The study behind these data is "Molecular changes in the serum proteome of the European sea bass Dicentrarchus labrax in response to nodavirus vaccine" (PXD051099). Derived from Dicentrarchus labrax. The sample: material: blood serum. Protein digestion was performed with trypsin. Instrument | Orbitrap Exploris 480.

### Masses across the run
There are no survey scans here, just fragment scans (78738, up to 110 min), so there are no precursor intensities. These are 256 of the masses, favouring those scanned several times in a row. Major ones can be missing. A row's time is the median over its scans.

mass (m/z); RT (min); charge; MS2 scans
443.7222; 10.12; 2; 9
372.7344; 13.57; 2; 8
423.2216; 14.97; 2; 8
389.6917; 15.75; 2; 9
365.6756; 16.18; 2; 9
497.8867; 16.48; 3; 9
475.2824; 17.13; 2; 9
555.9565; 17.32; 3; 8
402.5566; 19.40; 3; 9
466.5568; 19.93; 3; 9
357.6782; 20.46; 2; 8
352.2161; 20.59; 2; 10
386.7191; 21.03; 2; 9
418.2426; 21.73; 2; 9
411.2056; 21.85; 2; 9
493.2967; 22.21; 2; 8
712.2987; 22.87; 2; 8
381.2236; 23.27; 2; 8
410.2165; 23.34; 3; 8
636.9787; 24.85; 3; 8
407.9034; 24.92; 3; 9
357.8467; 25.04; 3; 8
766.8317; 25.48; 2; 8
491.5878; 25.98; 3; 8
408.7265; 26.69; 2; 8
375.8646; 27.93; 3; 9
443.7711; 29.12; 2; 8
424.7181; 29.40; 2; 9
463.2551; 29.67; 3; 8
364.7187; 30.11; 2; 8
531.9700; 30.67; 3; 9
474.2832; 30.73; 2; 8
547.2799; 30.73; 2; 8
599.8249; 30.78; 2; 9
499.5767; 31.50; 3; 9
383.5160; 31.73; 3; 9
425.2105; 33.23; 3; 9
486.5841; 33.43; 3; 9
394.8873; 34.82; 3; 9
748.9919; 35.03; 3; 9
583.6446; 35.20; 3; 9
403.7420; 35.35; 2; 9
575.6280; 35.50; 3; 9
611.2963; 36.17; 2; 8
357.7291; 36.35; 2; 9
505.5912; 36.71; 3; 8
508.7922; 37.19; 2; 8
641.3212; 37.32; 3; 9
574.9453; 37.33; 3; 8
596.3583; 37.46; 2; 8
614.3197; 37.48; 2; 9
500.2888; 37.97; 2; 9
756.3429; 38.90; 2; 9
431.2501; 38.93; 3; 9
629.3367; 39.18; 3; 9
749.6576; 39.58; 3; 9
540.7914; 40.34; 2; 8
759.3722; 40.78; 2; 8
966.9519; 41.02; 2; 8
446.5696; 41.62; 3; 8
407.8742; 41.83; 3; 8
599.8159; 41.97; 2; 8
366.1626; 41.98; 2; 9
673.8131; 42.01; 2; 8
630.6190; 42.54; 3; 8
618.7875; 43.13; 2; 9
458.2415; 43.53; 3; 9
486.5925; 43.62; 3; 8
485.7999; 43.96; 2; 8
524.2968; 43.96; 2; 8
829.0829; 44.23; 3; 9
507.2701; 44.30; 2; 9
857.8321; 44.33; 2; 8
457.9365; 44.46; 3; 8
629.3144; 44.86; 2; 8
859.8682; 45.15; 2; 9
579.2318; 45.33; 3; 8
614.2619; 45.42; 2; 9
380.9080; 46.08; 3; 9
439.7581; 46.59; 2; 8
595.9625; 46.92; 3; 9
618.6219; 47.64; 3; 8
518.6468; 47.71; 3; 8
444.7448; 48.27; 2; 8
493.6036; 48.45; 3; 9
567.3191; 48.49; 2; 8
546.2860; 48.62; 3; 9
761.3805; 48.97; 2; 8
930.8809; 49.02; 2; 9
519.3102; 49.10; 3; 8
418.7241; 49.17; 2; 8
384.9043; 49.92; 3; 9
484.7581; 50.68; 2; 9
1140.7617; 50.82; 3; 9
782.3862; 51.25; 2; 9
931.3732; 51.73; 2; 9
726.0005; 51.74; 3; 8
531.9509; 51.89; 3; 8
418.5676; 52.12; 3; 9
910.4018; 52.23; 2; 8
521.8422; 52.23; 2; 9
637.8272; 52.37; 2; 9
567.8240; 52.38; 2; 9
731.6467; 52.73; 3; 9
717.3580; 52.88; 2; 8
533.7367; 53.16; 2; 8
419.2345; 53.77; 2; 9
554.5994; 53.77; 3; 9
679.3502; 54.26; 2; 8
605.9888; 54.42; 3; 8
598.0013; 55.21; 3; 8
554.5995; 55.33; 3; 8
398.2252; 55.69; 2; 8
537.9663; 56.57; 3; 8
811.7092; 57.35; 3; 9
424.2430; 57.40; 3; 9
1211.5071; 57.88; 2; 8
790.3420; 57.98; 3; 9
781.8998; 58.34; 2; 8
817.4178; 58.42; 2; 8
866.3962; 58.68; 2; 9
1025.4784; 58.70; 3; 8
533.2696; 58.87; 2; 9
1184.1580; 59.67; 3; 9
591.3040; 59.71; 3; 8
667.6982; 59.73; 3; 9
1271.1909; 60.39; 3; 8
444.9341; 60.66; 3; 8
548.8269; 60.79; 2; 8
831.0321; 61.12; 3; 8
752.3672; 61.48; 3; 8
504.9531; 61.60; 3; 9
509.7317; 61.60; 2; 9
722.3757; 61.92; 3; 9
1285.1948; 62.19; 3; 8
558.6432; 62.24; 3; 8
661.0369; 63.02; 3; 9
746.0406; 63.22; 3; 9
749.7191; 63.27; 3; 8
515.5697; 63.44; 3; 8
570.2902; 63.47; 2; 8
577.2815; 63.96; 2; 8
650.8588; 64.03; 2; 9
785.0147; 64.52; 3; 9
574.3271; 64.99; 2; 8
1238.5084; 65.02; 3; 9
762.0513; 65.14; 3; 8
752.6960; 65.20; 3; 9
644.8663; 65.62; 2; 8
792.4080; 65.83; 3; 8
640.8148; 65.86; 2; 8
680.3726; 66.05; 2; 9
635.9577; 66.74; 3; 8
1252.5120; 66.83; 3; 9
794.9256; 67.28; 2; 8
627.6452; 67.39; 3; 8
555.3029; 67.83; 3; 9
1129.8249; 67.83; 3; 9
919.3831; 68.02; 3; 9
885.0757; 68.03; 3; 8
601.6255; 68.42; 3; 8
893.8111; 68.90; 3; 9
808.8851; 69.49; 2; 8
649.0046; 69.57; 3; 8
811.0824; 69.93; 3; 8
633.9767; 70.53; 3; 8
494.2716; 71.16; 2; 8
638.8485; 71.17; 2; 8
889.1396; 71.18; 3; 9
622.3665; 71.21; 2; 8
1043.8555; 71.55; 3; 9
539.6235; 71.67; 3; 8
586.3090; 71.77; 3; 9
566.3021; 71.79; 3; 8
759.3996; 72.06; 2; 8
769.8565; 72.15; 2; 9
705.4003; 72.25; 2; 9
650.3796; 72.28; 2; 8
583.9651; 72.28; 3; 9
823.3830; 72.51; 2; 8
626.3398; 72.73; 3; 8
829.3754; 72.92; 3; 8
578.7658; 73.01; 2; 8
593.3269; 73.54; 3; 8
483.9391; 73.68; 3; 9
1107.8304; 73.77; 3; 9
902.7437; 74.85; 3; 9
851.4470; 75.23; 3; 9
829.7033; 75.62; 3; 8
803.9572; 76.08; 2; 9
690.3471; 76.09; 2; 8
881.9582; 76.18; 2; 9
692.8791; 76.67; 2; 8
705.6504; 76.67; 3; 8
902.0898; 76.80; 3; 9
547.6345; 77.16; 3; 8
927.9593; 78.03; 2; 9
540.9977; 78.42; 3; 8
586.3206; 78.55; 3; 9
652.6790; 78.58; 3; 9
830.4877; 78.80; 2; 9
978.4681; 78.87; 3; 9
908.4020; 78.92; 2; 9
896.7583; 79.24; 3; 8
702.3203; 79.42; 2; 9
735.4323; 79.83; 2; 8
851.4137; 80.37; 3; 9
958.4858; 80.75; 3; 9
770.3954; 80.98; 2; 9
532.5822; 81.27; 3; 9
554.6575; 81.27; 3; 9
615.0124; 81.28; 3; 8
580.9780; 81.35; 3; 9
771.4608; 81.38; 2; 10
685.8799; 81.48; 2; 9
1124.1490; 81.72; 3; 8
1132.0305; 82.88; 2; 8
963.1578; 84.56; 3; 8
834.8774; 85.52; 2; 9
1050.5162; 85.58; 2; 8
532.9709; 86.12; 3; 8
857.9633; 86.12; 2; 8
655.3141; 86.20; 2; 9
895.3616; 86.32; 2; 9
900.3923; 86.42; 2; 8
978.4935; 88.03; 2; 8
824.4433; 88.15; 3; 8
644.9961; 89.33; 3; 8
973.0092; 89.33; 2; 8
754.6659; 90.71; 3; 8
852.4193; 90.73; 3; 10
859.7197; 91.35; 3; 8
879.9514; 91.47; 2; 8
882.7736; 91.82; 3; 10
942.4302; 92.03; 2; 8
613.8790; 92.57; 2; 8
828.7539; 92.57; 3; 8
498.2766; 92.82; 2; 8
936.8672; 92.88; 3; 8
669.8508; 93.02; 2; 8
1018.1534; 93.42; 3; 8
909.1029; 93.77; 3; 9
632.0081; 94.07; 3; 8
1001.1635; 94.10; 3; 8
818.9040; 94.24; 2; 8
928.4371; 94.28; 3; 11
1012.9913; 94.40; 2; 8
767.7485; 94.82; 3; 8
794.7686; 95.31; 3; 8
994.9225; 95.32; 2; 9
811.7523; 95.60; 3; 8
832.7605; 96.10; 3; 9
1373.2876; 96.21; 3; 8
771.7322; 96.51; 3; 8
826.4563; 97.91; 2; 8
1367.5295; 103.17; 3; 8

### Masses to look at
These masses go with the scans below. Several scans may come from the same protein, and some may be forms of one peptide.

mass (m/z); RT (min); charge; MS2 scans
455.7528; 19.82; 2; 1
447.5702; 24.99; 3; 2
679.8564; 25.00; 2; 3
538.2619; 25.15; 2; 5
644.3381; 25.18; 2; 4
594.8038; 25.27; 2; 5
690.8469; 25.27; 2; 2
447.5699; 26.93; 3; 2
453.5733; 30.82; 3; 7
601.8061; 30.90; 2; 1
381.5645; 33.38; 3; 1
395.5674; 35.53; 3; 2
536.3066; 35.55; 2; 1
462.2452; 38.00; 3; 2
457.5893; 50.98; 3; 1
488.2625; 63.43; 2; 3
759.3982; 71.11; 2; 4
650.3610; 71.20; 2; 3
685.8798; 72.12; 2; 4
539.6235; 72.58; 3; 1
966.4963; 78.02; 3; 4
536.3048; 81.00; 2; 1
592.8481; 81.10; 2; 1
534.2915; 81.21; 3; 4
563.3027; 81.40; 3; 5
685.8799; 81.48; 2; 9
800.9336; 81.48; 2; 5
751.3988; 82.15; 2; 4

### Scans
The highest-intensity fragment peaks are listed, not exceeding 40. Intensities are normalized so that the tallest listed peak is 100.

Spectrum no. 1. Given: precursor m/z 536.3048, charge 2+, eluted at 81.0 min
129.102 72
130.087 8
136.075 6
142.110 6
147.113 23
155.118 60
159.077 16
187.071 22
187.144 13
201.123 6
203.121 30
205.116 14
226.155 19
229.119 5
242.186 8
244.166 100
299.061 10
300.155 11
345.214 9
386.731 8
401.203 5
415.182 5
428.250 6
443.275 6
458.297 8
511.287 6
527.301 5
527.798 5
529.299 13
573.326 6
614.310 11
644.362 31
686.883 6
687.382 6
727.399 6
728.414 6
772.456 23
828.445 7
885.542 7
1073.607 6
Top hit: DALKADITPK 99%
Source protein: Apolipoprotein A-I (LOC127362115, A0A8P4GDQ8)
Peak identities: [(147.11, "y1+"), (244.17, "y2+"), (345.21, "y3+"), (458.30, "y4+"), (573.33, "y5+"), (644.36, "y6+"), (772.46, "y7+"), (386.73, "y7++"), (885.54, "y8+"), (443.28, "y8++"), (187.07, "b2+"), (300.16, "b3+"), (428.25, "b4+"), (614.31, "b6+"), (727.40, "b7+"), (828.45, "b8+"), (129.10, "y1-H2O+"), (130.09, "y1-NH3+"), (226.16, "y2-H2O+"), (159.08, "a2+"), (527.30, "p-H2O++"), (527.80, "p-NH3++"), (201.12, "internal-DI-CO"), (229.12, "internal-DI"), (242.19, "internal-LK"), (401.20, "internal-ADIT")]

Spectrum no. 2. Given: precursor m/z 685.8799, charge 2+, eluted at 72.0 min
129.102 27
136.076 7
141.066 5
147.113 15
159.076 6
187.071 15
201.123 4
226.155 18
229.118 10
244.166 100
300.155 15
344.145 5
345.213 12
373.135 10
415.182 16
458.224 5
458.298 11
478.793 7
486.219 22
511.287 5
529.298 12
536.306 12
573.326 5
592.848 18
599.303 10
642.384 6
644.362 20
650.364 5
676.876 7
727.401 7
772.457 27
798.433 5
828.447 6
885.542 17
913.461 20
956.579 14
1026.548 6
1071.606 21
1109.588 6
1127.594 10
Against scan 1, this peptide measures about 299.15 Da heavier. Recurring here: that scan's y1+, y2+, y3+, y4+, y5+, y6+, y7+ and y8+. Moved by the same mass: that scan's b2+ to 486.22 (b5+ here), b3+ to 599.30 (b6+ here), b4+ to 727.40 (b7+ here), b6+ to 913.46 (b9+ here), b7+ to 1026.55 (b10+ here).
Top hit: ADIDALKADITPK 99%
Source protein: Apolipoprotein A-I (LOC127362115, A0A8P4GDQ8)
Peak identities: [(147.11, "y1+"), (244.17, "y2+"), (345.21, "y3+"), (458.30, "y4+"), (573.33, "y5+"), (644.36, "y6+"), (772.46, "y7+"), (885.54, "y8+"), (956.58, "y9+"), (478.79, "y9++"), (1071.61, "y10+"), (536.31, "y10++"), (592.85, "y11++"), (650.36, "y12++"), (187.07, "b2+"), (300.16, "b3+"), (415.18, "b4+"), (486.22, "b5+"), (599.30, "b6+"), (727.40, "b7+"), (798.43, "b8+"), (913.46, "b9+"), (1026.55, "b10+"), (1127.59, "b11+"), (129.10, "y1-H2O+"), (226.16, "y2-H2O+"), (1109.59, "b11-H2O+"), (159.08, "a2+"), (458.22, "a5+"), (676.88, "p-H2O++"), (201.12, "internal-DI-CO"), (229.12, "internal-DI"), (344.15, "internal-DID")]

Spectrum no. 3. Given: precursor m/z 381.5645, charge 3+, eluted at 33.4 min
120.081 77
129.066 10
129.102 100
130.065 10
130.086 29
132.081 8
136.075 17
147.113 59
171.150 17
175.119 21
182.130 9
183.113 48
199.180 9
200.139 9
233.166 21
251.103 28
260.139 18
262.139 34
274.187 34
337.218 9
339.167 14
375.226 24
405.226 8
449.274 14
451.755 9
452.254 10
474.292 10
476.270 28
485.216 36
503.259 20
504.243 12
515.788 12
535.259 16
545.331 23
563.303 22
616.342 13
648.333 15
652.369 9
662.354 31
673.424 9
Top hit: QVELKAVIDK 99%
Source protein: Apolipoprotein A-I (LOC127362115, A0A8P4GDQ8)
Peak identities: [(147.11, "y1+"), (262.14, "y2+"), (375.23, "y3+"), (474.29, "y4+"), (545.33, "y5+"), (673.42, "y6+"), (337.22, "y6++"), (129.10, "y1-H2O+"), (130.09, "y1-NH3+"), (449.27, "y8-H2O++"), (339.17, "b3-H2O+"), (452.25, "b4-H2O+"), (652.37, "b6-NH3+"), (200.14, "a2+")]

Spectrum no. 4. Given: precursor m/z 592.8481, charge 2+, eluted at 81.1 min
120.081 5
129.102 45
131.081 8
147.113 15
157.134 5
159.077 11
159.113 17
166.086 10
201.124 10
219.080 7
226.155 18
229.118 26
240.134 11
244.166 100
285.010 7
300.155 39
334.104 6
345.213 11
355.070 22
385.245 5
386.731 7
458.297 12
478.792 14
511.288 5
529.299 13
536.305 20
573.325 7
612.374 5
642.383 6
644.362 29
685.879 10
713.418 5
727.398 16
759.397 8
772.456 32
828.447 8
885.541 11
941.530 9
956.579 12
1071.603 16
Relative to scan 1, this peptide measures about 113.09 Da heavier. Recurring here: scan 1's y2+, y3+, y4+, y5+, y6+, y7+, y7++ and y8+. Moved by the same mass: that scan's b2+ to 300.16 (b3+ here), b6+ to 727.40 (b7+ here), b8+ to 941.53 (b9+ here).
Top hit: IDALKADITPK 99%
Source protein: Apolipoprotein A-I (LOC127362115, A0A8P4GDQ8)
Peak identities: [(147.11, "y1+"), (244.17, "y2+"), (345.21, "y3+"), (458.30, "y4+"), (573.33, "y5+"), (644.36, "y6+"), (772.46, "y7+"), (386.73, "y7++"), (885.54, "y8+"), (956.58, "y9+"), (478.79, "y9++"), (1071.60, "y10+"), (536.31, "y10++"), (229.12, "b2+"), (300.16, "b3+"), (612.37, "b6+"), (727.40, "b7+"), (941.53, "b9+"), (129.10, "y1-H2O+"), (226.16, "y2-H2O+"), (201.12, "a2+")]

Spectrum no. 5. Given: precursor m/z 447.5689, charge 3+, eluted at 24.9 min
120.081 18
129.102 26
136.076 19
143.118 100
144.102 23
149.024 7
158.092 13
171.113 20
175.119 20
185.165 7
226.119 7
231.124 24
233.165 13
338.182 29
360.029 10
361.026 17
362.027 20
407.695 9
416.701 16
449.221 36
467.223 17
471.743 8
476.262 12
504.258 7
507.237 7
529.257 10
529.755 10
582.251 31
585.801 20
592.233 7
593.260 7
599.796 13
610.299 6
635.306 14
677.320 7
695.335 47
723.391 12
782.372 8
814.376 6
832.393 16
Top hit: AVID[Dehydrated]KHIDEYR 50%
Source protein: Apolipoprotein A-I (LOC127362115, A0A8P4GDQ8), if the peptide is right
Peak identities: [(175.12, "y1+"), (338.18, "y2+"), (467.22, "y3+"), (582.25, "y4+"), (695.34, "y5+"), (832.39, "y6+"), (416.70, "y6++"), (529.26, "y8++"), (585.80, "y9++"), (171.11, "b2+"), (158.09, "y1-NH3+"), (677.32, "y5-H2O+"), (407.70, "y6-H2O++"), (471.74, "y7-H2O++"), (143.12, "a2+"), (226.12, "internal-D[Dehydrated]K"), (476.26, "internal-ID[Dehydrated]KH"), (136.08, "immonium Y"), (529.76, "y8++ iso1")]

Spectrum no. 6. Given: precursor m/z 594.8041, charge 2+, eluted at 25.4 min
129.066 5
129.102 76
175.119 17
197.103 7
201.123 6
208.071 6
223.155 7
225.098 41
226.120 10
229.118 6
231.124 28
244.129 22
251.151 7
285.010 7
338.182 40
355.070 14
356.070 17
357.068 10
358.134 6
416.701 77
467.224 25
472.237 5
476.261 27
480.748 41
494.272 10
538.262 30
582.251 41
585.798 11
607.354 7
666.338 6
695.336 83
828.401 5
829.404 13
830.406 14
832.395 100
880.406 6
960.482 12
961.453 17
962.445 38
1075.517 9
Top hit: IDKHIDEYR 99%
Source protein: Apolipoprotein A-I (LOC127362115, A0A8P4GDQ8)
Peak identities: [(175.12, "y1+"), (338.18, "y2+"), (467.22, "y3+"), (582.25, "y4+"), (695.34, "y5+"), (832.40, "y6+"), (416.70, "y6++"), (960.48, "y7+"), (480.75, "y7++"), (1075.52, "y8+"), (538.26, "y8++"), (229.12, "b2+"), (494.27, "b4+"), (607.35, "b5+"), (472.24, "y7-NH3++"), (476.26, "b4-H2O+"), (201.12, "a2+"), (585.80, "p-H2O++"), (223.16, "internal-HI-CO"), (244.13, "internal-DK"), (251.15, "internal-HI")]

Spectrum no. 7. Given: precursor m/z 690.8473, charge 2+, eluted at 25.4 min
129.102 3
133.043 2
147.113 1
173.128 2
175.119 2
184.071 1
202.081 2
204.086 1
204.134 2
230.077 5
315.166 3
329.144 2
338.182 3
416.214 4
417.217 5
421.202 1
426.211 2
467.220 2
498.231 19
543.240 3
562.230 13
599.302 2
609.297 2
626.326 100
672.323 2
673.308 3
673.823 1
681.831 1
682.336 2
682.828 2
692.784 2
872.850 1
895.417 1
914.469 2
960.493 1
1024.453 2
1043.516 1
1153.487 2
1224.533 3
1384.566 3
Top hit: AVIDKHIDEYR with a sodium ion in place of a proton (+21.982 Da); the site is not settled 40%
Source protein: Apolipoprotein A-I (LOC127362115, A0A8P4GDQ8), if the peptide is right
Peak identities: [(175.12, "y1+"), (338.18, "y2+"), (467.22, "y3+"), (960.49, "y7+"), (421.20, "b4+"), (914.47, "b8+"), (1043.52, "b9+"), (681.83, "p-H2O++"), (682.34, "p-NH3++")]

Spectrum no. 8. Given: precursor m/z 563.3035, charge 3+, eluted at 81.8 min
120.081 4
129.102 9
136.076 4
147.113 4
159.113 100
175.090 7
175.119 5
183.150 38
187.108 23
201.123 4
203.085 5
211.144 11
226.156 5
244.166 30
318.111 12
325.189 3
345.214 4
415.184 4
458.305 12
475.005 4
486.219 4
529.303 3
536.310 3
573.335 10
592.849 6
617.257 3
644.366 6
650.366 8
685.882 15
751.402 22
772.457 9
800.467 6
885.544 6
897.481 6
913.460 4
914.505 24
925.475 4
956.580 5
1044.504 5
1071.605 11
Compared with scan 2, the neutral mass is about 317.14 Da heavier. Recurring here: scan 2's y6+, y7+, y8+, y9+, y10+, y10++, y11++ and y12++.
Top hit: SVMADIDALKADITPK 99%
Source protein: Apolipoprotein A-I (LOC127362115, A0A8P4GDQ8)
Peak identities: [(147.11, "y1+"), (244.17, "y2+"), (345.21, "y3+"), (644.37, "y6+"), (772.46, "y7+"), (885.54, "y8+"), (956.58, "y9+"), (1071.61, "y10+"), (536.31, "y10++"), (592.85, "y11++"), (650.37, "y12++"), (685.88, "y13++"), (751.40, "y14++"), (187.11, "b2+"), (129.10, "y1-H2O+"), (226.16, "y2-H2O+"), (159.11, "a2+"), (175.09, "internal-MA-CO"), (203.09, "internal-MA"), (318.11, "internal-MAD"), (415.18, "internal-ADID")]

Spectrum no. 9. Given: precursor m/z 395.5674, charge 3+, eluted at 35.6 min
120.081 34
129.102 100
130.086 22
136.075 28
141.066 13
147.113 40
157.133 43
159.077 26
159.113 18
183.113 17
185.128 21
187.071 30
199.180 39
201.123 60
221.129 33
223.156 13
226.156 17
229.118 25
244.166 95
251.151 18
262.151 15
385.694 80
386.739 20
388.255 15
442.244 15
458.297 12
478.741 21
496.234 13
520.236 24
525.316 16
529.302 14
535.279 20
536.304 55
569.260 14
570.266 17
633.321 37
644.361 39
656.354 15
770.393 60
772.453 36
Same neutral mass as scan 4, at another charge, but 45 min earlier. The peaks in common include scan 4's b2+, y1+, y2+, y4+, y6+, y7+ and y10++.
Top hit: IDALKADITPK 99%
Source protein: Apolipoprotein A-I (LOC127362115, A0A8P4GDQ8)
Peak identities: [(147.11, "y1+"), (244.17, "y2+"), (458.30, "y4+"), (644.36, "y6+"), (772.45, "y7+"), (536.30, "y10++"), (229.12, "b2+"), (129.10, "y1-H2O+"), (130.09, "y1-NH3+"), (226.16, "y2-H2O+"), (201.12, "a2+")]

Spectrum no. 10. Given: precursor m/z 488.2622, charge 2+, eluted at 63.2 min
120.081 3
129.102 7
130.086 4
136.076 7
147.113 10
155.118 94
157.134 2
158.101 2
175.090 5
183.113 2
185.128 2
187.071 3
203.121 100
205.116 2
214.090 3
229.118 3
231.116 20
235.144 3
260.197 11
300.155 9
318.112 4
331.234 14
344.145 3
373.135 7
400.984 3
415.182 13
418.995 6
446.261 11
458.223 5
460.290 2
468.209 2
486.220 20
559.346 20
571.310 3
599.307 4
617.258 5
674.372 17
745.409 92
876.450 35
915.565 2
Top hit: VMADIDALK 99%
Source protein: Apolipoprotein A-I (LOC127362115, A0A8P4GDQ8)
Peak identities: [(147.11, "y1+"), (260.20, "y2+"), (331.23, "y3+"), (446.26, "y4+"), (559.35, "y5+"), (674.37, "y6+"), (745.41, "y7+"), (876.45, "y8+"), (231.12, "b2+"), (129.10, "y1-H2O+"), (130.09, "y1-NH3+"), (203.12, "a2+"), (157.13, "internal-AL-CO"), (185.13, "internal-AL"), (187.07, "internal-AD"), (229.12, "internal-DI"), (300.16, "internal-ADI"), (318.11, "internal-MAD"), (344.15, "internal-DID"), (415.18, "internal-ADID")]

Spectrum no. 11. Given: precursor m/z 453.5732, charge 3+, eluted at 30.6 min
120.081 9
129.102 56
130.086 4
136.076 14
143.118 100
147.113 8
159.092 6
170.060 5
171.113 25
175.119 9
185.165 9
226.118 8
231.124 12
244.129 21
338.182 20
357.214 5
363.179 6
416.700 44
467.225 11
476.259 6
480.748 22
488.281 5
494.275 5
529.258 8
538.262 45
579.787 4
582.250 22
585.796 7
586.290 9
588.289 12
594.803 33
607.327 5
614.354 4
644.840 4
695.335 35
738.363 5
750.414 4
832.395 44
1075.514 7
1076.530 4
Relative to scan 6, the neutral mass is about 170.10 Da heavier. Recurring here: that scan's y3+, y4+, y5+, y6+, y6++, y7++, y8+ and y8++.
Top hit: AVIDKHIDEYR 99%
Source protein: Apolipoprotein A-I (LOC127362115, A0A8P4GDQ8)
Peak identities: [(175.12, "y1+"), (338.18, "y2+"), (467.23, "y3+"), (582.25, "y4+"), (695.34, "y5+"), (832.40, "y6+"), (416.70, "y6++"), (480.75, "y7++"), (1075.51, "y8+"), (538.26, "y8++"), (594.80, "y9++"), (171.11, "b2+"), (529.26, "y8-H2O++"), (585.80, "y9-H2O++"), (586.29, "y9-NH3++"), (143.12, "a2+"), (244.13, "internal-DK"), (357.21, "internal-IDK"), (494.28, "internal-IDKH"), (136.08, "immonium Y")]

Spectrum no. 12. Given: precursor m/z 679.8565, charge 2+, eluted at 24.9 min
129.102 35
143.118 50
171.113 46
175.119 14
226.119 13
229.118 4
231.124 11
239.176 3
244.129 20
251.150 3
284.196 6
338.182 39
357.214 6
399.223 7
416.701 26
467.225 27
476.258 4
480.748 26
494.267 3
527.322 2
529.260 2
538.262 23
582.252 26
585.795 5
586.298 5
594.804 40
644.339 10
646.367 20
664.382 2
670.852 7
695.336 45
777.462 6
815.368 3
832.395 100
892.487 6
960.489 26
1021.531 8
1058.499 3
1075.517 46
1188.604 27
The same neutral mass as scan 11, in a different charge state, but 6 min earlier. Recurring here: scan 11's y4+, y5+, y6+, y6++, y7++, y8+, y8++ and y9++.
Top hit: AVIDKHIDEYR 99%
Source protein: Apolipoprotein A-I (LOC127362115, A0A8P4GDQ8)
Peak identities: [(175.12, "y1+"), (338.18, "y2+"), (467.23, "y3+"), (582.25, "y4+"), (695.34, "y5+"), (832.40, "y6+"), (416.70, "y6++"), (960.49, "y7+"), (480.75, "y7++"), (1075.52, "y8+"), (538.26, "y8++"), (1188.60, "y9+"), (594.80, "y9++"), (644.34, "y10++"), (171.11, "b2+"), (284.20, "b3+"), (399.22, "b4+"), (527.32, "b5+"), (664.38, "b6+"), (777.46, "b7+"), (892.49, "b8+"), (1021.53, "b9+"), (815.37, "y6-NH3+"), (1058.50, "y8-NH3+"), (529.26, "y8-H2O++"), (585.80, "y9-H2O++"), (646.37, "b6-H2O+"), (143.12, "a2+"), (670.85, "p-H2O++"), (229.12, "internal-ID"), (244.13, "internal-DK"), (251.15, "internal-HI"), (357.21, "internal-IDK"), (586.30, "y9-H2O++ iso1")]

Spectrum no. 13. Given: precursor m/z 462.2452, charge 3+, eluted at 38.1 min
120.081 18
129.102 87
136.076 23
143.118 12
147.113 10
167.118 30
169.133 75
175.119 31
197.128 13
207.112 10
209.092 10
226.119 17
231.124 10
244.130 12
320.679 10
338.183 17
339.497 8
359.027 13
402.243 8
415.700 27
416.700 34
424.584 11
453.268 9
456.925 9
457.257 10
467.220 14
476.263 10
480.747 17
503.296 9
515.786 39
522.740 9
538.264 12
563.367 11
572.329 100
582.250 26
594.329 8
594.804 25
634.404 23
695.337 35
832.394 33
Against scan 12, the neutral mass is about 26.02 Da heavier. Shared peaks include scan 12's y3+, y4+, y5+, y6+, y6++, y7++, y8++ and y9++. Shifted by that mass: scan 12's b2+ to 197.13.
Top hit: [Delta:H(2)C(2)]-AVIDKHIDEYR 85%
Source protein: Apolipoprotein A-I (LOC127362115, A0A8P4GDQ8)
Peak identities: [(175.12, "y1+"), (338.18, "y2+"), (467.22, "y3+"), (582.25, "y4+"), (695.34, "y5+"), (832.39, "y6+"), (416.70, "y6++"), (480.75, "y7++"), (538.26, "y8++"), (594.80, "y9++"), (197.13, "b2+"), (402.24, "b7++"), (169.13, "a2+"), (244.13, "internal-DK"), (136.08, "immonium Y")]

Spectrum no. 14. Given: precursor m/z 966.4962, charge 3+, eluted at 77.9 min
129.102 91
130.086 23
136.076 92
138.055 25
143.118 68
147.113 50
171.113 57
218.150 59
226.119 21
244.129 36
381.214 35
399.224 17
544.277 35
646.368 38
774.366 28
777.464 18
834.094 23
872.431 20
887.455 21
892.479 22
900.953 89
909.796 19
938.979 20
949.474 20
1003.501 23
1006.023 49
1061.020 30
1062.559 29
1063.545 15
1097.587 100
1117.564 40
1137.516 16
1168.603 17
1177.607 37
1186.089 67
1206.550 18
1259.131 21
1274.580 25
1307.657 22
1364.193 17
Compared with scan 12, the neutral mass is about 1538.77 Da heavier. Shared peaks include that scan's b2+, b4+, b7+ and b8+. Shifted by that mass, divided by the ion's charge: that scan's y6++ to 1186.09 (y19++ here), y8++ to 1307.66 (y21++ here), y9++ to 1364.19 (y22++ here).
Top hit: AVIDKHIDEYRTLMDPIITEYYAK 99%
Source protein: Apolipoprotein A-I (LOC127362115, A0A8P4GDQ8)
Peak identities: [(147.11, "y1+"), (218.15, "y2+"), (381.21, "y3+"), (544.28, "y4+"), (774.37, "y6+"), (887.46, "y7+"), (1097.59, "y9+"), (938.98, "y15++"), (1003.50, "y16++"), (1061.02, "y17++"), (1117.56, "y18++"), (1186.09, "y19++"), (1307.66, "y21++"), (1364.19, "y22++"), (909.80, "y22+++"), (171.11, "b2+"), (399.22, "b4+"), (777.46, "b7+"), (892.48, "b8+"), (900.95, "b15++"), (949.47, "b16++"), (1006.02, "b17++"), (1062.56, "b18++"), (1177.61, "b20++"), (1259.13, "b21++"), (129.10, "y1-H2O+"), (130.09, "y1-NH3+"), (646.37, "b6-H2O+"), (1168.60, "b20-H2O++"), (143.12, "a2+"), (244.13, "internal-DK"), (136.08, "immonium Y")]

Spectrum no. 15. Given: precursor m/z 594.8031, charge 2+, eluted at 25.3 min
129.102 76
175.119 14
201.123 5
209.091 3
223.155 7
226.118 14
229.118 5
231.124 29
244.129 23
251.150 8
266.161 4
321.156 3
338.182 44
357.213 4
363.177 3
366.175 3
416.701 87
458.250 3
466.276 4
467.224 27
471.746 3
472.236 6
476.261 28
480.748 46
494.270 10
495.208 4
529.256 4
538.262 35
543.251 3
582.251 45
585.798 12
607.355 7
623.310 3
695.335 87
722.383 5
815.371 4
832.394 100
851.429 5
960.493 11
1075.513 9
Same precursor as scan 6 and at about the same time. The peaks in common include that scan's y4+, y5+, y6+, y6++, y7+, y7++, y8+ and y8++.
Top hit: IDKHIDEYR 99%
Source protein: Apolipoprotein A-I (LOC127362115, A0A8P4GDQ8)
Peak identities: [(175.12, "y1+"), (338.18, "y2+"), (467.22, "y3+"), (582.25, "y4+"), (695.34, "y5+"), (832.39, "y6+"), (416.70, "y6++"), (960.49, "y7+"), (480.75, "y7++"), (1075.51, "y8+"), (538.26, "y8++"), (229.12, "b2+"), (357.21, "b3+"), (494.27, "b4+"), (607.36, "b5+"), (722.38, "b6+"), (851.43, "b7+"), (321.16, "y2-NH3+"), (815.37, "y6-NH3+"), (471.75, "y7-H2O++"), (472.24, "y7-NH3++"), (529.26, "y8-H2O++"), (476.26, "b4-H2O+"), (201.12, "a2+"), (466.28, "a4+"), (585.80, "p-H2O++"), (223.16, "internal-HI-CO"), (244.13, "internal-DK"), (251.15, "internal-HI"), (266.16, "internal-KH"), (366.18, "internal-HID")]

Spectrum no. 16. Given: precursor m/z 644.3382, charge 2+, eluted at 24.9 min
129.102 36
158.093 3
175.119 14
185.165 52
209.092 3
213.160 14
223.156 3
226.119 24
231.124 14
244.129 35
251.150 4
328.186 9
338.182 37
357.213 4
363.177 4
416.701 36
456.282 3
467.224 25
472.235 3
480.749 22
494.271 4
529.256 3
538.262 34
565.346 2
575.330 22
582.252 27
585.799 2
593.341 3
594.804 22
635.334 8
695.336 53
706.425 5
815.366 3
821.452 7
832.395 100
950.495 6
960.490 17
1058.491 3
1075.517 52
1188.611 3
Relative to scan 11, the neutral mass is about 71.04 Da lighter. Shared peaks include scan 11's y4+, y5+, y6+, y6++, y7++, y8+, y8++ and y9++.
Top hit: VIDKHIDEYR 99%
Source protein: Apolipoprotein A-I (LOC127362115, A0A8P4GDQ8)
Peak identities: [(175.12, "y1+"), (338.18, "y2+"), (467.22, "y3+"), (582.25, "y4+"), (695.34, "y5+"), (832.40, "y6+"), (416.70, "y6++"), (960.49, "y7+"), (480.75, "y7++"), (1075.52, "y8+"), (538.26, "y8++"), (1188.61, "y9+"), (594.80, "y9++"), (213.16, "b2+"), (328.19, "b3+"), (456.28, "b4+"), (593.34, "b5+"), (706.43, "b6+"), (821.45, "b7+"), (950.50, "b8+"), (158.09, "y1-NH3+"), (815.37, "y6-NH3+"), (472.24, "y7-NH3++"), (1058.49, "y8-NH3+"), (529.26, "y8-H2O++"), (585.80, "y9-H2O++"), (575.33, "b5-H2O+"), (185.17, "a2+"), (565.35, "a5+"), (635.33, "p-H2O++"), (223.16, "internal-HI-CO"), (244.13, "internal-DK"), (251.15, "internal-HI"), (357.21, "internal-IDK"), (494.27, "internal-IDKH")]

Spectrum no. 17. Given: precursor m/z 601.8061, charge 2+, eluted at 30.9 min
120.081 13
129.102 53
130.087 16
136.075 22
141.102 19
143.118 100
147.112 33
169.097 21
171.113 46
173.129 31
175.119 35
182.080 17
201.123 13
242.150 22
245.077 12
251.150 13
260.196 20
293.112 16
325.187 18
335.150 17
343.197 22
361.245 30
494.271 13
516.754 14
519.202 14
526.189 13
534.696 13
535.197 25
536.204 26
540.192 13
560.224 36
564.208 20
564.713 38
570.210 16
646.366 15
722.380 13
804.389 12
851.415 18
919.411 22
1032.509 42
Relative to scan 11, this peptide measures about 156.10 Da lighter. Shared peaks include that scan's b2+. Shifted by that mass, divided by the ion's charge: scan 11's y2+ to 182.08 (y1+ here), y8+ to 919.41 (y7+ here), y9++ to 516.75 (y8++ here).
Top hit: AVIDKHIDEY 75%
Source protein: Apolipoprotein A-I (LOC127362115, A0A8P4GDQ8), if the peptide is right
Peak identities: [(182.08, "y1+"), (804.39, "y6+"), (919.41, "y7+"), (1032.51, "y8+"), (516.75, "y8++"), (171.11, "b2+"), (293.11, "y2-H2O+"), (646.37, "b6-H2O+"), (143.12, "a2+"), (494.27, "internal-IDKH"), (136.08, "immonium Y")]

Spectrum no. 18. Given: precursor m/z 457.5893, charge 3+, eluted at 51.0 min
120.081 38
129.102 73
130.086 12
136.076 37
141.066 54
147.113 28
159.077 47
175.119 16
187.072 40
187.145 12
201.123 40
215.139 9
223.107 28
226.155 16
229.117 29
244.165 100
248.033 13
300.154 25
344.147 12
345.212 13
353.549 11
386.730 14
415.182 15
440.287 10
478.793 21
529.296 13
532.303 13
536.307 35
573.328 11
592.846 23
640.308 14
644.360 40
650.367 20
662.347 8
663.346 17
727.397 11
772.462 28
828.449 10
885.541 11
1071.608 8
Same neutral mass as scan 2, at another charge, but 21 min earlier. Shared peaks include scan 2's y6+, y7+, y8+, y9++, y10+, y10++, y11++ and y12++.
Top hit: ADIDALKADITPK 99%
Source protein: Apolipoprotein A-I (LOC127362115, A0A8P4GDQ8)
Peak identities: [(147.11, "y1+"), (244.17, "y2+"), (345.21, "y3+"), (573.33, "y5+"), (644.36, "y6+"), (772.46, "y7+"), (386.73, "y7++"), (885.54, "y8+"), (478.79, "y9++"), (1071.61, "y10+"), (536.31, "y10++"), (592.85, "y11++"), (650.37, "y12++"), (187.07, "b2+"), (300.15, "b3+"), (415.18, "b4+"), (727.40, "b7+"), (129.10, "y1-H2O+"), (130.09, "y1-NH3+"), (226.16, "y2-H2O+"), (440.29, "y4-H2O+"), (159.08, "a2+"), (187.15, "internal-IT-CO"), (201.12, "internal-DI-CO"), (215.14, "internal-IT"), (229.12, "internal-DI"), (344.15, "internal-DID")]

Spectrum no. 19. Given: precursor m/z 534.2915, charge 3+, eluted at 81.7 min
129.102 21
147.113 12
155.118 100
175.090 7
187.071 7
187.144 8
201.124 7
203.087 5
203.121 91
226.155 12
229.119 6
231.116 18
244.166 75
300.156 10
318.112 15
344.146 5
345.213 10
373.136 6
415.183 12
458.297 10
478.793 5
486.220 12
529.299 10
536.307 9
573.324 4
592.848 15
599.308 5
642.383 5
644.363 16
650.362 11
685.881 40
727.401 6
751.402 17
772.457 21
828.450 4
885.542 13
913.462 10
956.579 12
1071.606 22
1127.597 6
Relative to scan 8, this peptide measures about 87.04 Da lighter. The peaks in common include scan 8's y8+, y9+, y10+, y10++, y11++, y12++, y13++ and y14++.
Top hit: VMADIDALKADITPK 99%
Source protein: Apolipoprotein A-I (LOC127362115, A0A8P4GDQ8)
Peak identities: [(147.11, "y1+"), (244.17, "y2+"), (345.21, "y3+"), (458.30, "y4+"), (573.32, "y5+"), (644.36, "y6+"), (772.46, "y7+"), (885.54, "y8+"), (956.58, "y9+"), (478.79, "y9++"), (1071.61, "y10+"), (536.31, "y10++"), (592.85, "y11++"), (650.36, "y12++"), (685.88, "y13++"), (751.40, "y14++"), (231.12, "b2+"), (129.10, "y1-H2O+"), (226.16, "y2-H2O+"), (203.12, "a2+"), (175.09, "internal-MA-CO"), (187.07, "internal-AD"), (201.12, "internal-DI-CO"), (203.09, "internal-MA"), (229.12, "internal-DI"), (300.16, "internal-ADI"), (318.11, "internal-MAD"), (344.15, "internal-DID"), (415.18, "internal-ADID")]

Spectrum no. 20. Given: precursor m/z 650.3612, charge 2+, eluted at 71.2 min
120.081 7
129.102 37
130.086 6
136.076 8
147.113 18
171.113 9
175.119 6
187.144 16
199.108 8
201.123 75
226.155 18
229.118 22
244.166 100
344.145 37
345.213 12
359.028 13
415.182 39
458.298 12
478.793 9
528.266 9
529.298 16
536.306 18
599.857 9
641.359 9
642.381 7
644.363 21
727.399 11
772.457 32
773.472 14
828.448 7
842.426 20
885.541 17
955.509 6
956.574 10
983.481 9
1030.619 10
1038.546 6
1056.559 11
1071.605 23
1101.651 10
Against scan 2, this peptide measures about 71.04 Da lighter. Recurring here: that scan's y4+, y6+, y7+, y8+, y9+, y9++, y10+ and y10++. Shifted by that mass: that scan's b3+ to 229.12 (b2+ here), b4+ to 344.15 (b3+ here), b5+ to 415.18 (b4+ here), b6+ to 528.27 (b5+ here), b8+ to 727.40 (b7+ here).
Top hit: DIDALKADITPK 99%
Source protein: Apolipoprotein A-I (LOC127362115, A0A8P4GDQ8)
Peak identities: [(147.11, "y1+"), (244.17, "y2+"), (345.21, "y3+"), (458.30, "y4+"), (644.36, "y6+"), (772.46, "y7+"), (885.54, "y8+"), (956.57, "y9+"), (478.79, "y9++"), (1071.61, "y10+"), (536.31, "y10++"), (229.12, "b2+"), (344.15, "b3+"), (415.18, "b4+"), (528.27, "b5+"), (727.40, "b7+"), (842.43, "b8+"), (955.51, "b9+"), (1056.56, "b10+"), (129.10, "y1-H2O+"), (130.09, "y1-NH3+"), (226.16, "y2-H2O+"), (1038.55, "b10-H2O+"), (201.12, "a2+"), (641.36, "p-H2O++"), (171.11, "internal-TP-CO"), (199.11, "internal-TP")]

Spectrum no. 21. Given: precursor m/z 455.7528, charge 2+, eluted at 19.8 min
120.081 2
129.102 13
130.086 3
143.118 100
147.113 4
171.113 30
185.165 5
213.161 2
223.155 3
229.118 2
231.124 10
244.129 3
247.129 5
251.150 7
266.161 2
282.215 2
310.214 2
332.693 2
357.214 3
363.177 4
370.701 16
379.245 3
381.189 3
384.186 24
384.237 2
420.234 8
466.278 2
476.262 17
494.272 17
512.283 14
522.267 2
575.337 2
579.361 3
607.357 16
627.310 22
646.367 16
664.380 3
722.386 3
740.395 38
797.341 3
Compared with scan 11, this peptide measures about 448.21 Da lighter. The peaks in common include that scan's b2+. Moved by the same mass, divided by the ion's charge: that scan's y5+ to 247.13 (y2+ here), y6+ to 384.19 (y3+ here), y8+ to 627.31 (y5+ here), y9++ to 370.70 (y6++ here).
Top hit: AVIDKHID 99%
Source protein: Apolipoprotein A-I (LOC127362115, A0A8P4GDQ8)
Peak identities: [(247.13, "y2+"), (384.19, "y3+"), (512.28, "y4+"), (627.31, "y5+"), (740.40, "y6+"), (370.70, "y6++"), (420.23, "y7++"), (171.11, "b2+"), (664.38, "b6+"), (332.69, "b6++"), (229.12, "y2-H2O+"), (494.27, "y4-H2O+"), (722.39, "y6-H2O+"), (646.37, "b6-H2O+"), (143.12, "a2+"), (185.17, "internal-VI-CO"), (213.16, "internal-VI"), (223.16, "internal-HI-CO"), (244.13, "internal-DK"), (251.15, "internal-HI"), (266.16, "internal-KH"), (357.21, "internal-IDK"), (379.25, "internal-KHI"), (381.19, "internal-DKH")]

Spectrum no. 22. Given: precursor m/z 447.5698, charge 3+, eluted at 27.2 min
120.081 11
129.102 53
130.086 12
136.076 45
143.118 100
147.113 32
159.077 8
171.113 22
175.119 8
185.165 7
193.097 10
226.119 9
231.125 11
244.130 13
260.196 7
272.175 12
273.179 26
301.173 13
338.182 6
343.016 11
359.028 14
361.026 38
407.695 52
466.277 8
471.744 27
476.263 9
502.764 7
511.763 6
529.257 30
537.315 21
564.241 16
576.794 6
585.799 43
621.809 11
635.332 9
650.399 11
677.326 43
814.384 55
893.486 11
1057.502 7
Relative to scan 11, this peptide measures about 18.01 Da lighter. Shared peaks include that scan's b2+, y1+ and y2+. Shifted by that mass, divided by the ion's charge: scan 11's y4+ to 564.24, y5+ to 677.33, y6+ to 814.38, y6++ to 407.70, y7++ to 471.74.
Top hit: AVIDKHID[Dehydrated]EYR 55%; or AVIDKHIDE[Dehydrated]YR 35%
Too few site-determining ions to place the modification firmly.
Source protein: Apolipoprotein A-I (LOC127362115, A0A8P4GDQ8)
Peak identities for the leading candidate: [(175.12, "y1+"), (338.18, "y2+"), (564.24, "y4+"), (677.33, "y5+"), (814.38, "y6+"), (407.70, "y6++"), (471.74, "y7++"), (1057.50, "y8+"), (529.26, "y8++"), (585.80, "y9++"), (635.33, "y10++"), (171.11, "b2+"), (576.79, "y9-H2O++"), (143.12, "a2+"), (244.13, "internal-DK"), (476.26, "internal-KHID[Dehydrated]"), (136.08, "immonium Y")]

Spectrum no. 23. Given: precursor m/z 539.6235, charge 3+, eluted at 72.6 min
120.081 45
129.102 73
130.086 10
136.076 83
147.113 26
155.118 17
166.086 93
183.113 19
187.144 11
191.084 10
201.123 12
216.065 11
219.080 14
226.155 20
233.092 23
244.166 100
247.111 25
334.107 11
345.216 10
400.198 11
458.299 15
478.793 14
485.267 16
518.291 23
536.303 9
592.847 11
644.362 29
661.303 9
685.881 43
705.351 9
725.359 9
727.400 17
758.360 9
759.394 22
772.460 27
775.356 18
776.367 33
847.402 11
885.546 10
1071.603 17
Compared with scan 19, the neutral mass is about 16.00 Da heavier. Shared peaks include scan 19's y6+, y7+, y8+, y9++, y10+, y10++, y11++ and y13++. Shifted by that mass, divided by the ion's charge: scan 19's b2+ to 247.11, y14++ to 759.39.
Top hit: VM[Oxidation]ADIDALKADITPK 99%
Source protein: Apolipoprotein A-I (LOC127362115, A0A8P4GDQ8)
Peak identities: [(147.11, "y1+"), (244.17, "y2+"), (345.22, "y3+"), (458.30, "y4+"), (644.36, "y6+"), (772.46, "y7+"), (885.55, "y8+"), (478.79, "y9++"), (1071.60, "y10+"), (536.30, "y10++"), (592.85, "y11++"), (685.88, "y13++"), (759.39, "y14++"), (247.11, "b2+"), (129.10, "y1-H2O+"), (130.09, "y1-NH3+"), (226.16, "y2-H2O+"), (727.40, "y14-CH4SO++"), (183.11, "b2-CH4SO+"), (518.29, "p-CH4SO+++"), (334.11, "internal-M[Oxidation]AD")]

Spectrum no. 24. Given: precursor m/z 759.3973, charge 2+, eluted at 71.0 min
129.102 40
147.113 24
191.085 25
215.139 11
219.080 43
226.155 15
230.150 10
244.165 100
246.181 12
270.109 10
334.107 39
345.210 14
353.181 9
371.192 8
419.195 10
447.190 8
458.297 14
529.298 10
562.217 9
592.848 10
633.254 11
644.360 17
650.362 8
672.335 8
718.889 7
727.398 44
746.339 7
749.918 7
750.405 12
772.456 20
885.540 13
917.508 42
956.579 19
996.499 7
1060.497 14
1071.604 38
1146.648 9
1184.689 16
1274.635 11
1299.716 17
Compared with scan 23, the neutral mass is about 99.07 Da lighter. Shared peaks include that scan's y2+, y3+, y4+, y6+, y7+, y8+, y10+ and y11++.
Top hit: M[Oxidation]ADIDALKADITPK 99%
Source protein: Apolipoprotein A-I (LOC127362115, A0A8P4GDQ8)
Peak identities: [(147.11, "y1+"), (244.17, "y2+"), (345.21, "y3+"), (458.30, "y4+"), (644.36, "y6+"), (772.46, "y7+"), (885.54, "y8+"), (956.58, "y9+"), (1071.60, "y10+"), (1184.69, "y11+"), (592.85, "y11++"), (1299.72, "y12+"), (650.36, "y12++"), (219.08, "b2+"), (334.11, "b3+"), (447.19, "b4+"), (562.22, "b5+"), (633.25, "b6+"), (746.34, "b7+"), (1060.50, "b10+"), (1274.64, "b12+"), (129.10, "y1-H2O+"), (226.16, "y2-H2O+"), (270.11, "b3-CH4SO+"), (996.50, "b10-CH4SO+"), (191.09, "a2+"), (419.20, "a4+"), (727.40, "p-CH4SO++"), (215.14, "internal-IT")]

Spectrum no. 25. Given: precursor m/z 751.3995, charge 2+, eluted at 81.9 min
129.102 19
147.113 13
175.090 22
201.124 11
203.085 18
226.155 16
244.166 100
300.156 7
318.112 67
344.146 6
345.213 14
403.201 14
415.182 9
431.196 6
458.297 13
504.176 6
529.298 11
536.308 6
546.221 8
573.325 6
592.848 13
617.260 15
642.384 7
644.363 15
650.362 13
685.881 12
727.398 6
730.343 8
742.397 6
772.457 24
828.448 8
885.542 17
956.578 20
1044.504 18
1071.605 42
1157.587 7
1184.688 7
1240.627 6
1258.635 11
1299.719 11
Relative to scan 24, the neutral mass is about 16.00 Da lighter. Recurring here: scan 24's y7+, y8+, y9+, y10+, y11+, y11++, y12+ and y12++. Moved by the same mass: that scan's b2+ to 203.09, b3+ to 318.11, b4+ to 431.20, b5+ to 546.22, b6+ to 617.26.
Top hit: MADIDALKADITPK 99%
Source protein: Apolipoprotein A-I (LOC127362115, A0A8P4GDQ8)
Peak identities: [(147.11, "y1+"), (244.17, "y2+"), (345.21, "y3+"), (458.30, "y4+"), (573.33, "y5+"), (644.36, "y6+"), (772.46, "y7+"), (885.54, "y8+"), (956.58, "y9+"), (1071.61, "y10+"), (536.31, "y10++"), (1184.69, "y11+"), (592.85, "y11++"), (1299.72, "y12+"), (650.36, "y12++"), (685.88, "y13++"), (203.09, "b2+"), (318.11, "b3+"), (431.20, "b4+"), (546.22, "b5+"), (617.26, "b6+"), (730.34, "b7+"), (1044.50, "b10+"), (1157.59, "b11+"), (1258.64, "b12+"), (129.10, "y1-H2O+"), (226.16, "y2-H2O+"), (1240.63, "b12-H2O+"), (175.09, "a2+"), (403.20, "a4+"), (742.40, "p-H2O++"), (300.16, "internal-ADI"), (344.15, "internal-DID"), (415.18, "internal-ADID")]

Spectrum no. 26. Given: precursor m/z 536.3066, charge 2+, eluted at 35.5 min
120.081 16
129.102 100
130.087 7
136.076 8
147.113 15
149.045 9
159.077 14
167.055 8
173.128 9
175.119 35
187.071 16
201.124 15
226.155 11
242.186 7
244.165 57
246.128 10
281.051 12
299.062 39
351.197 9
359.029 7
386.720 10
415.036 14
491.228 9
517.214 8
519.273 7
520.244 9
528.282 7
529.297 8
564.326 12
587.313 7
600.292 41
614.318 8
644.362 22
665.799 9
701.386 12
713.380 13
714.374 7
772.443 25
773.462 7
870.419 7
The same precursor as scan 1, but 45 min earlier. Recurring here: that scan's b2+, b6+, y1+, y2+ and y6+.
Top hit: DALKADITPK 99%
Source protein: Apolipoprotein A-I (LOC127362115, A0A8P4GDQ8)
Peak identities: [(147.11, "y1+"), (244.17, "y2+"), (644.36, "y6+"), (187.07, "b2+"), (614.32, "b6+"), (129.10, "y1-H2O+"), (130.09, "y1-NH3+"), (226.16, "y2-H2O+"), (159.08, "a2+")]

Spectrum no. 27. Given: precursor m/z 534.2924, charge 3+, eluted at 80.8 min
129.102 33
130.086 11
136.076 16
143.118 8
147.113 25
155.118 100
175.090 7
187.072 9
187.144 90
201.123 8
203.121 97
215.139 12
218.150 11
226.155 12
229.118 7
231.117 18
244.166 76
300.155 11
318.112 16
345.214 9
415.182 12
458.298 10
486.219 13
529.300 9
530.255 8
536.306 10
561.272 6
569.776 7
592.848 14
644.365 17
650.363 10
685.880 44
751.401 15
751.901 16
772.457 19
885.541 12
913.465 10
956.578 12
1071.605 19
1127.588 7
Same precursor as scan 19. The peaks in common include that scan's y8+, y9+, y10+, y10++, y11++, y12++, y13++ and y14++.
Top hit: VMADIDALKADITPK 99%
Source protein: Apolipoprotein A-I (LOC127362115, A0A8P4GDQ8)
Peak identities: [(147.11, "y1+"), (244.17, "y2+"), (345.21, "y3+"), (458.30, "y4+"), (644.37, "y6+"), (772.46, "y7+"), (885.54, "y8+"), (956.58, "y9+"), (1071.61, "y10+"), (536.31, "y10++"), (592.85, "y11++"), (650.36, "y12++"), (685.88, "y13++"), (751.40, "y14++"), (231.12, "b2+"), (129.10, "y1-H2O+"), (130.09, "y1-NH3+"), (226.16, "y2-H2O+"), (203.12, "a2+"), (187.07, "internal-AD"), (187.14, "internal-IT-CO"), (201.12, "internal-DI-CO"), (215.14, "internal-IT"), (229.12, "internal-DI"), (300.16, "internal-ADI"), (318.11, "internal-MAD"), (415.18, "internal-ADID"), (751.90, "y14++ iso1")]

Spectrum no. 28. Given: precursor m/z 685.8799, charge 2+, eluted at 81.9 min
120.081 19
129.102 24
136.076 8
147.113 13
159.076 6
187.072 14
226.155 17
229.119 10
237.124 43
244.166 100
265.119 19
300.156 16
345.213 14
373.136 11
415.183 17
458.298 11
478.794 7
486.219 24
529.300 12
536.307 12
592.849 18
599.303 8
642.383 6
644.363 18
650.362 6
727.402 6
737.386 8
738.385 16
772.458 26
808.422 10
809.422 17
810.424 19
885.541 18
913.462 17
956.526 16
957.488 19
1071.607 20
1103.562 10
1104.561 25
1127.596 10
The same precursor as scan 2, but 10 min later. Recurring here: scan 2's y6+, y7+, y8+, y9++, y10+, y10++, y11++ and y12++.
Top hit: ADIDALKADITPK 99%
Source protein: Apolipoprotein A-I (LOC127362115, A0A8P4GDQ8)
Peak identities: [(147.11, "y1+"), (244.17, "y2+"), (345.21, "y3+"), (458.30, "y4+"), (644.36, "y6+"), (772.46, "y7+"), (885.54, "y8+"), (478.79, "y9++"), (1071.61, "y10+"), (536.31, "y10++"), (592.85, "y11++"), (650.36, "y12++"), (187.07, "b2+"), (300.16, "b3+"), (415.18, "b4+"), (486.22, "b5+"), (599.30, "b6+"), (727.40, "b7+"), (913.46, "b9+"), (1127.60, "b11+"), (129.10, "y1-H2O+"), (226.16, "y2-H2O+"), (159.08, "a2+"), (229.12, "internal-DI")]

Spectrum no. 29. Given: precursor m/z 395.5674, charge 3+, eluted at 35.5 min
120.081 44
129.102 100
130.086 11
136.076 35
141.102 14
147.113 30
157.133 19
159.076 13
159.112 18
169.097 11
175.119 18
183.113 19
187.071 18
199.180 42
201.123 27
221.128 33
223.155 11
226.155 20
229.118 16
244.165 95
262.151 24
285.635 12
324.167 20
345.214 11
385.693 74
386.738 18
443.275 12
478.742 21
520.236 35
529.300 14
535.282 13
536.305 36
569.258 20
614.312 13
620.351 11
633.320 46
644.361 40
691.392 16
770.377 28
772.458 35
The same precursor as scan 9 and at about the same time. Recurring here: that scan's b2+, y1+, y2+, y6+, y7+ and y10++.
Top hit: IDALKADITPK 99%
Source protein: Apolipoprotein A-I (LOC127362115, A0A8P4GDQ8)
Peak identities: [(147.11, "y1+"), (244.17, "y2+"), (345.21, "y3+"), (644.36, "y6+"), (772.46, "y7+"), (443.28, "y8++"), (536.31, "y10++"), (229.12, "b2+"), (129.10, "y1-H2O+"), (130.09, "y1-NH3+"), (226.16, "y2-H2O+"), (201.12, "a2+")]

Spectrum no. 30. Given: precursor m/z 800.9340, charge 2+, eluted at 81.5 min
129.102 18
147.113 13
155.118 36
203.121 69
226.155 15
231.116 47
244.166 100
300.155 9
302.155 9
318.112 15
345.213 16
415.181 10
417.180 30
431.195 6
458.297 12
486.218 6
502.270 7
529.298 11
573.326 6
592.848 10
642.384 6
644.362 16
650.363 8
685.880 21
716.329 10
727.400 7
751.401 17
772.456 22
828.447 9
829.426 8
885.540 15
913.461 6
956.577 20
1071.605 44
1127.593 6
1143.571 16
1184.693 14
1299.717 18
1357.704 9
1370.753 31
Same neutral mass as scan 19, in a different charge state and at about the same time. Recurring here: that scan's y7+, y8+, y9+, y10+, y11++, y12++, y13++ and y14++.
Top hit: VMADIDALKADITPK 99%
Source protein: Apolipoprotein A-I (LOC127362115, A0A8P4GDQ8)
Peak identities: [(147.11, "y1+"), (244.17, "y2+"), (345.21, "y3+"), (458.30, "y4+"), (573.33, "y5+"), (644.36, "y6+"), (772.46, "y7+"), (885.54, "y8+"), (956.58, "y9+"), (1071.61, "y10+"), (1184.69, "y11+"), (592.85, "y11++"), (1299.72, "y12+"), (650.36, "y12++"), (1370.75, "y13+"), (685.88, "y13++"), (751.40, "y14++"), (231.12, "b2+"), (302.16, "b3+"), (417.18, "b4+"), (716.33, "b7+"), (1143.57, "b11+"), (1357.70, "b13+"), (129.10, "y1-H2O+"), (226.16, "y2-H2O+"), (203.12, "a2+"), (300.16, "internal-ADI"), (318.11, "internal-MAD"), (415.18, "internal-ADID"), (431.20, "internal-MADI")]

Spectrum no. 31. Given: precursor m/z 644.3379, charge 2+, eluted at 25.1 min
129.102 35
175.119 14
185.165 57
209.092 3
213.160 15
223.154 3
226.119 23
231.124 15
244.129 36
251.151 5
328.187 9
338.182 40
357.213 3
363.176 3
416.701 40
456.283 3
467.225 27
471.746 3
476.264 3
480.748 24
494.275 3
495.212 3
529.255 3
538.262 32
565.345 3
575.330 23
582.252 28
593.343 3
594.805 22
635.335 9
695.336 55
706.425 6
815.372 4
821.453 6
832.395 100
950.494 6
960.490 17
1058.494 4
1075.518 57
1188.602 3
Same precursor as scan 16 and at about the same time. The peaks in common include that scan's y6+, y6++, y7+, y7++, y8+, y8++, y9+ and y9++.
Top hit: VIDKHIDEYR 99%
Source protein: Apolipoprotein A-I (LOC127362115, A0A8P4GDQ8)
Peak identities: [(175.12, "y1+"), (338.18, "y2+"), (467.23, "y3+"), (582.25, "y4+"), (695.34, "y5+"), (832.40, "y6+"), (416.70, "y6++"), (960.49, "y7+"), (480.75, "y7++"), (1075.52, "y8+"), (538.26, "y8++"), (1188.60, "y9+"), (594.81, "y9++"), (213.16, "b2+"), (328.19, "b3+"), (456.28, "b4+"), (593.34, "b5+"), (706.43, "b6+"), (821.45, "b7+"), (950.49, "b8+"), (815.37, "y6-NH3+"), (471.75, "y7-H2O++"), (1058.49, "y8-NH3+"), (529.26, "y8-H2O++"), (575.33, "b5-H2O+"), (185.17, "a2+"), (565.35, "a5+"), (635.34, "p-H2O++"), (223.15, "internal-HI-CO"), (244.13, "internal-DK"), (251.15, "internal-HI"), (357.21, "internal-IDK"), (494.28, "internal-IDKH")]

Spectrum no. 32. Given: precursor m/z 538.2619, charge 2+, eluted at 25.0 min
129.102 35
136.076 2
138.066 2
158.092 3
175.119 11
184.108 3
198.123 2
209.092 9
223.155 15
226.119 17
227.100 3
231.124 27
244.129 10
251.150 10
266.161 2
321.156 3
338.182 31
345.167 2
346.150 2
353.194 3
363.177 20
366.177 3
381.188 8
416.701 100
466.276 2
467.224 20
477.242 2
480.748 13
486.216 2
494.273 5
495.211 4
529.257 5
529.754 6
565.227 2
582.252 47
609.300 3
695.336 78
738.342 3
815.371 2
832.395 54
Compared with scan 15, this peptide measures about 113.08 Da lighter. The peaks in common include scan 15's y1+, y2+, y3+, y4+, y5+, y6+, y6++ and y7++. Shifted by that mass: that scan's b3+ to 244.13 (b2+ here), b4+ to 381.19 (b3+ here), b5+ to 494.27 (b4+ here), b6+ to 609.30 (b5+ here), b7+ to 738.34 (b6+ here).
Top hit: DKHIDEYR 99%
Source protein: Apolipoprotein A-I (LOC127362115, A0A8P4GDQ8)
Peak identities: [(175.12, "y1+"), (338.18, "y2+"), (467.22, "y3+"), (582.25, "y4+"), (695.34, "y5+"), (832.40, "y6+"), (416.70, "y6++"), (480.75, "y7++"), (244.13, "b2+"), (381.19, "b3+"), (494.27, "b4+"), (609.30, "b5+"), (738.34, "b6+"), (158.09, "y1-NH3+"), (321.16, "y2-NH3+"), (565.23, "y4-NH3+"), (815.37, "y6-NH3+"), (226.12, "b2-H2O+"), (227.10, "b2-NH3+"), (363.18, "b3-H2O+"), (477.24, "b4-NH3+"), (353.19, "a3+"), (466.28, "a4+"), (529.26, "p-H2O++"), (529.75, "p-NH3++"), (223.16, "internal-HI-CO"), (251.15, "internal-HI"), (266.16, "internal-KH"), (366.18, "internal-HID"), (136.08, "immonium Y")]

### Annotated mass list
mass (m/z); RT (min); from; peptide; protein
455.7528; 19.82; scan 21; AVIDKHID; Apolipoprotein A-I (A0A8P4GDQ8)
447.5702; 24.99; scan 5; AVID[Dehydrated]KHIDEYR (uncertain); Apolipoprotein A-I (A0A8P4GDQ8), if the peptide is right
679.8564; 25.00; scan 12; AVIDKHIDEYR; Apolipoprotein A-I (A0A8P4GDQ8)
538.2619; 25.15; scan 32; DKHIDEYR; Apolipoprotein A-I (A0A8P4GDQ8)
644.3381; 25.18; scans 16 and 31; VIDKHIDEYR; Apolipoprotein A-I (A0A8P4GDQ8)
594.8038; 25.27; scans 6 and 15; IDKHIDEYR; Apolipoprotein A-I (A0A8P4GDQ8)
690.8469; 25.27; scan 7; AVIDKHIDEYR, carrying a sodium ion in place of a proton (+21.982 Da) at an undetermined site (only a guess); Apolipoprotein A-I (A0A8P4GDQ8), if the peptide is right
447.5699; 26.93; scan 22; AVIDKHID[Dehydrated]EYR (site uncertain); Apolipoprotein A-I (A0A8P4GDQ8)
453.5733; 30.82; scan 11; AVIDKHIDEYR; Apolipoprotein A-I (A0A8P4GDQ8)
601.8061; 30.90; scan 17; AVIDKHIDEY (uncertain); Apolipoprotein A-I (A0A8P4GDQ8), if the peptide is right
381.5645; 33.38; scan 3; QVELKAVIDK; Apolipoprotein A-I (A0A8P4GDQ8)
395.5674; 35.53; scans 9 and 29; IDALKADITPK; Apolipoprotein A-I (A0A8P4GDQ8)
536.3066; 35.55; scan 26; DALKADITPK; Apolipoprotein A-I (A0A8P4GDQ8)
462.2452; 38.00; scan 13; [Delta:H(2)C(2)]-AVIDKHIDEYR; Apolipoprotein A-I (A0A8P4GDQ8)
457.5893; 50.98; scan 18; ADIDALKADITPK; Apolipoprotein A-I (A0A8P4GDQ8)
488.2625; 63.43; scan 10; VMADIDALK; Apolipoprotein A-I (A0A8P4GDQ8)
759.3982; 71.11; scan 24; M[Oxidation]ADIDALKADITPK; Apolipoprotein A-I (A0A8P4GDQ8)
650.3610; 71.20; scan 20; DIDALKADITPK; Apolipoprotein A-I (A0A8P4GDQ8)
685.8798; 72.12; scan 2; ADIDALKADITPK; Apolipoprotein A-I (A0A8P4GDQ8)
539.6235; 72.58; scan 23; VM[Oxidation]ADIDALKADITPK; Apolipoprotein A-I (A0A8P4GDQ8)
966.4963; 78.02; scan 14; AVIDKHIDEYRTLMDPIITEYYAK; Apolipoprotein A-I (A0A8P4GDQ8)
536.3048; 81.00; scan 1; DALKADITPK; Apolipoprotein A-I (A0A8P4GDQ8)
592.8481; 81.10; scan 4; IDALKADITPK; Apolipoprotein A-I (A0A8P4GDQ8)
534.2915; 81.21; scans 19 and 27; VMADIDALKADITPK; Apolipoprotein A-I (A0A8P4GDQ8)
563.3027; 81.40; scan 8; SVMADIDALKADITPK; Apolipoprotein A-I (A0A8P4GDQ8)
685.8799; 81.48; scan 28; ADIDALKADITPK; Apolipoprotein A-I (A0A8P4GDQ8)
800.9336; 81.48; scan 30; VMADIDALKADITPK; Apolipoprotein A-I (A0A8P4GDQ8)
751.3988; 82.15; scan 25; MADIDALKADITPK; Apolipoprotein A-I (A0A8P4GDQ8)

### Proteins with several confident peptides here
- Scans 1, 2, 3, 4, 6, 8, 9, 10, 11, 12, 13, 14, 15, 16, 18, 19, 20, 21, 22, 23, 24, 25, 26, 27, 28, 29, 30, 31 and 32: 15 peptides of Apolipoprotein A-I (LOC127362115, A0A8P4GDQ8). These scans cover residues 105-149 of its 263 residues. Scans 5, 7 and 17 may belong here too.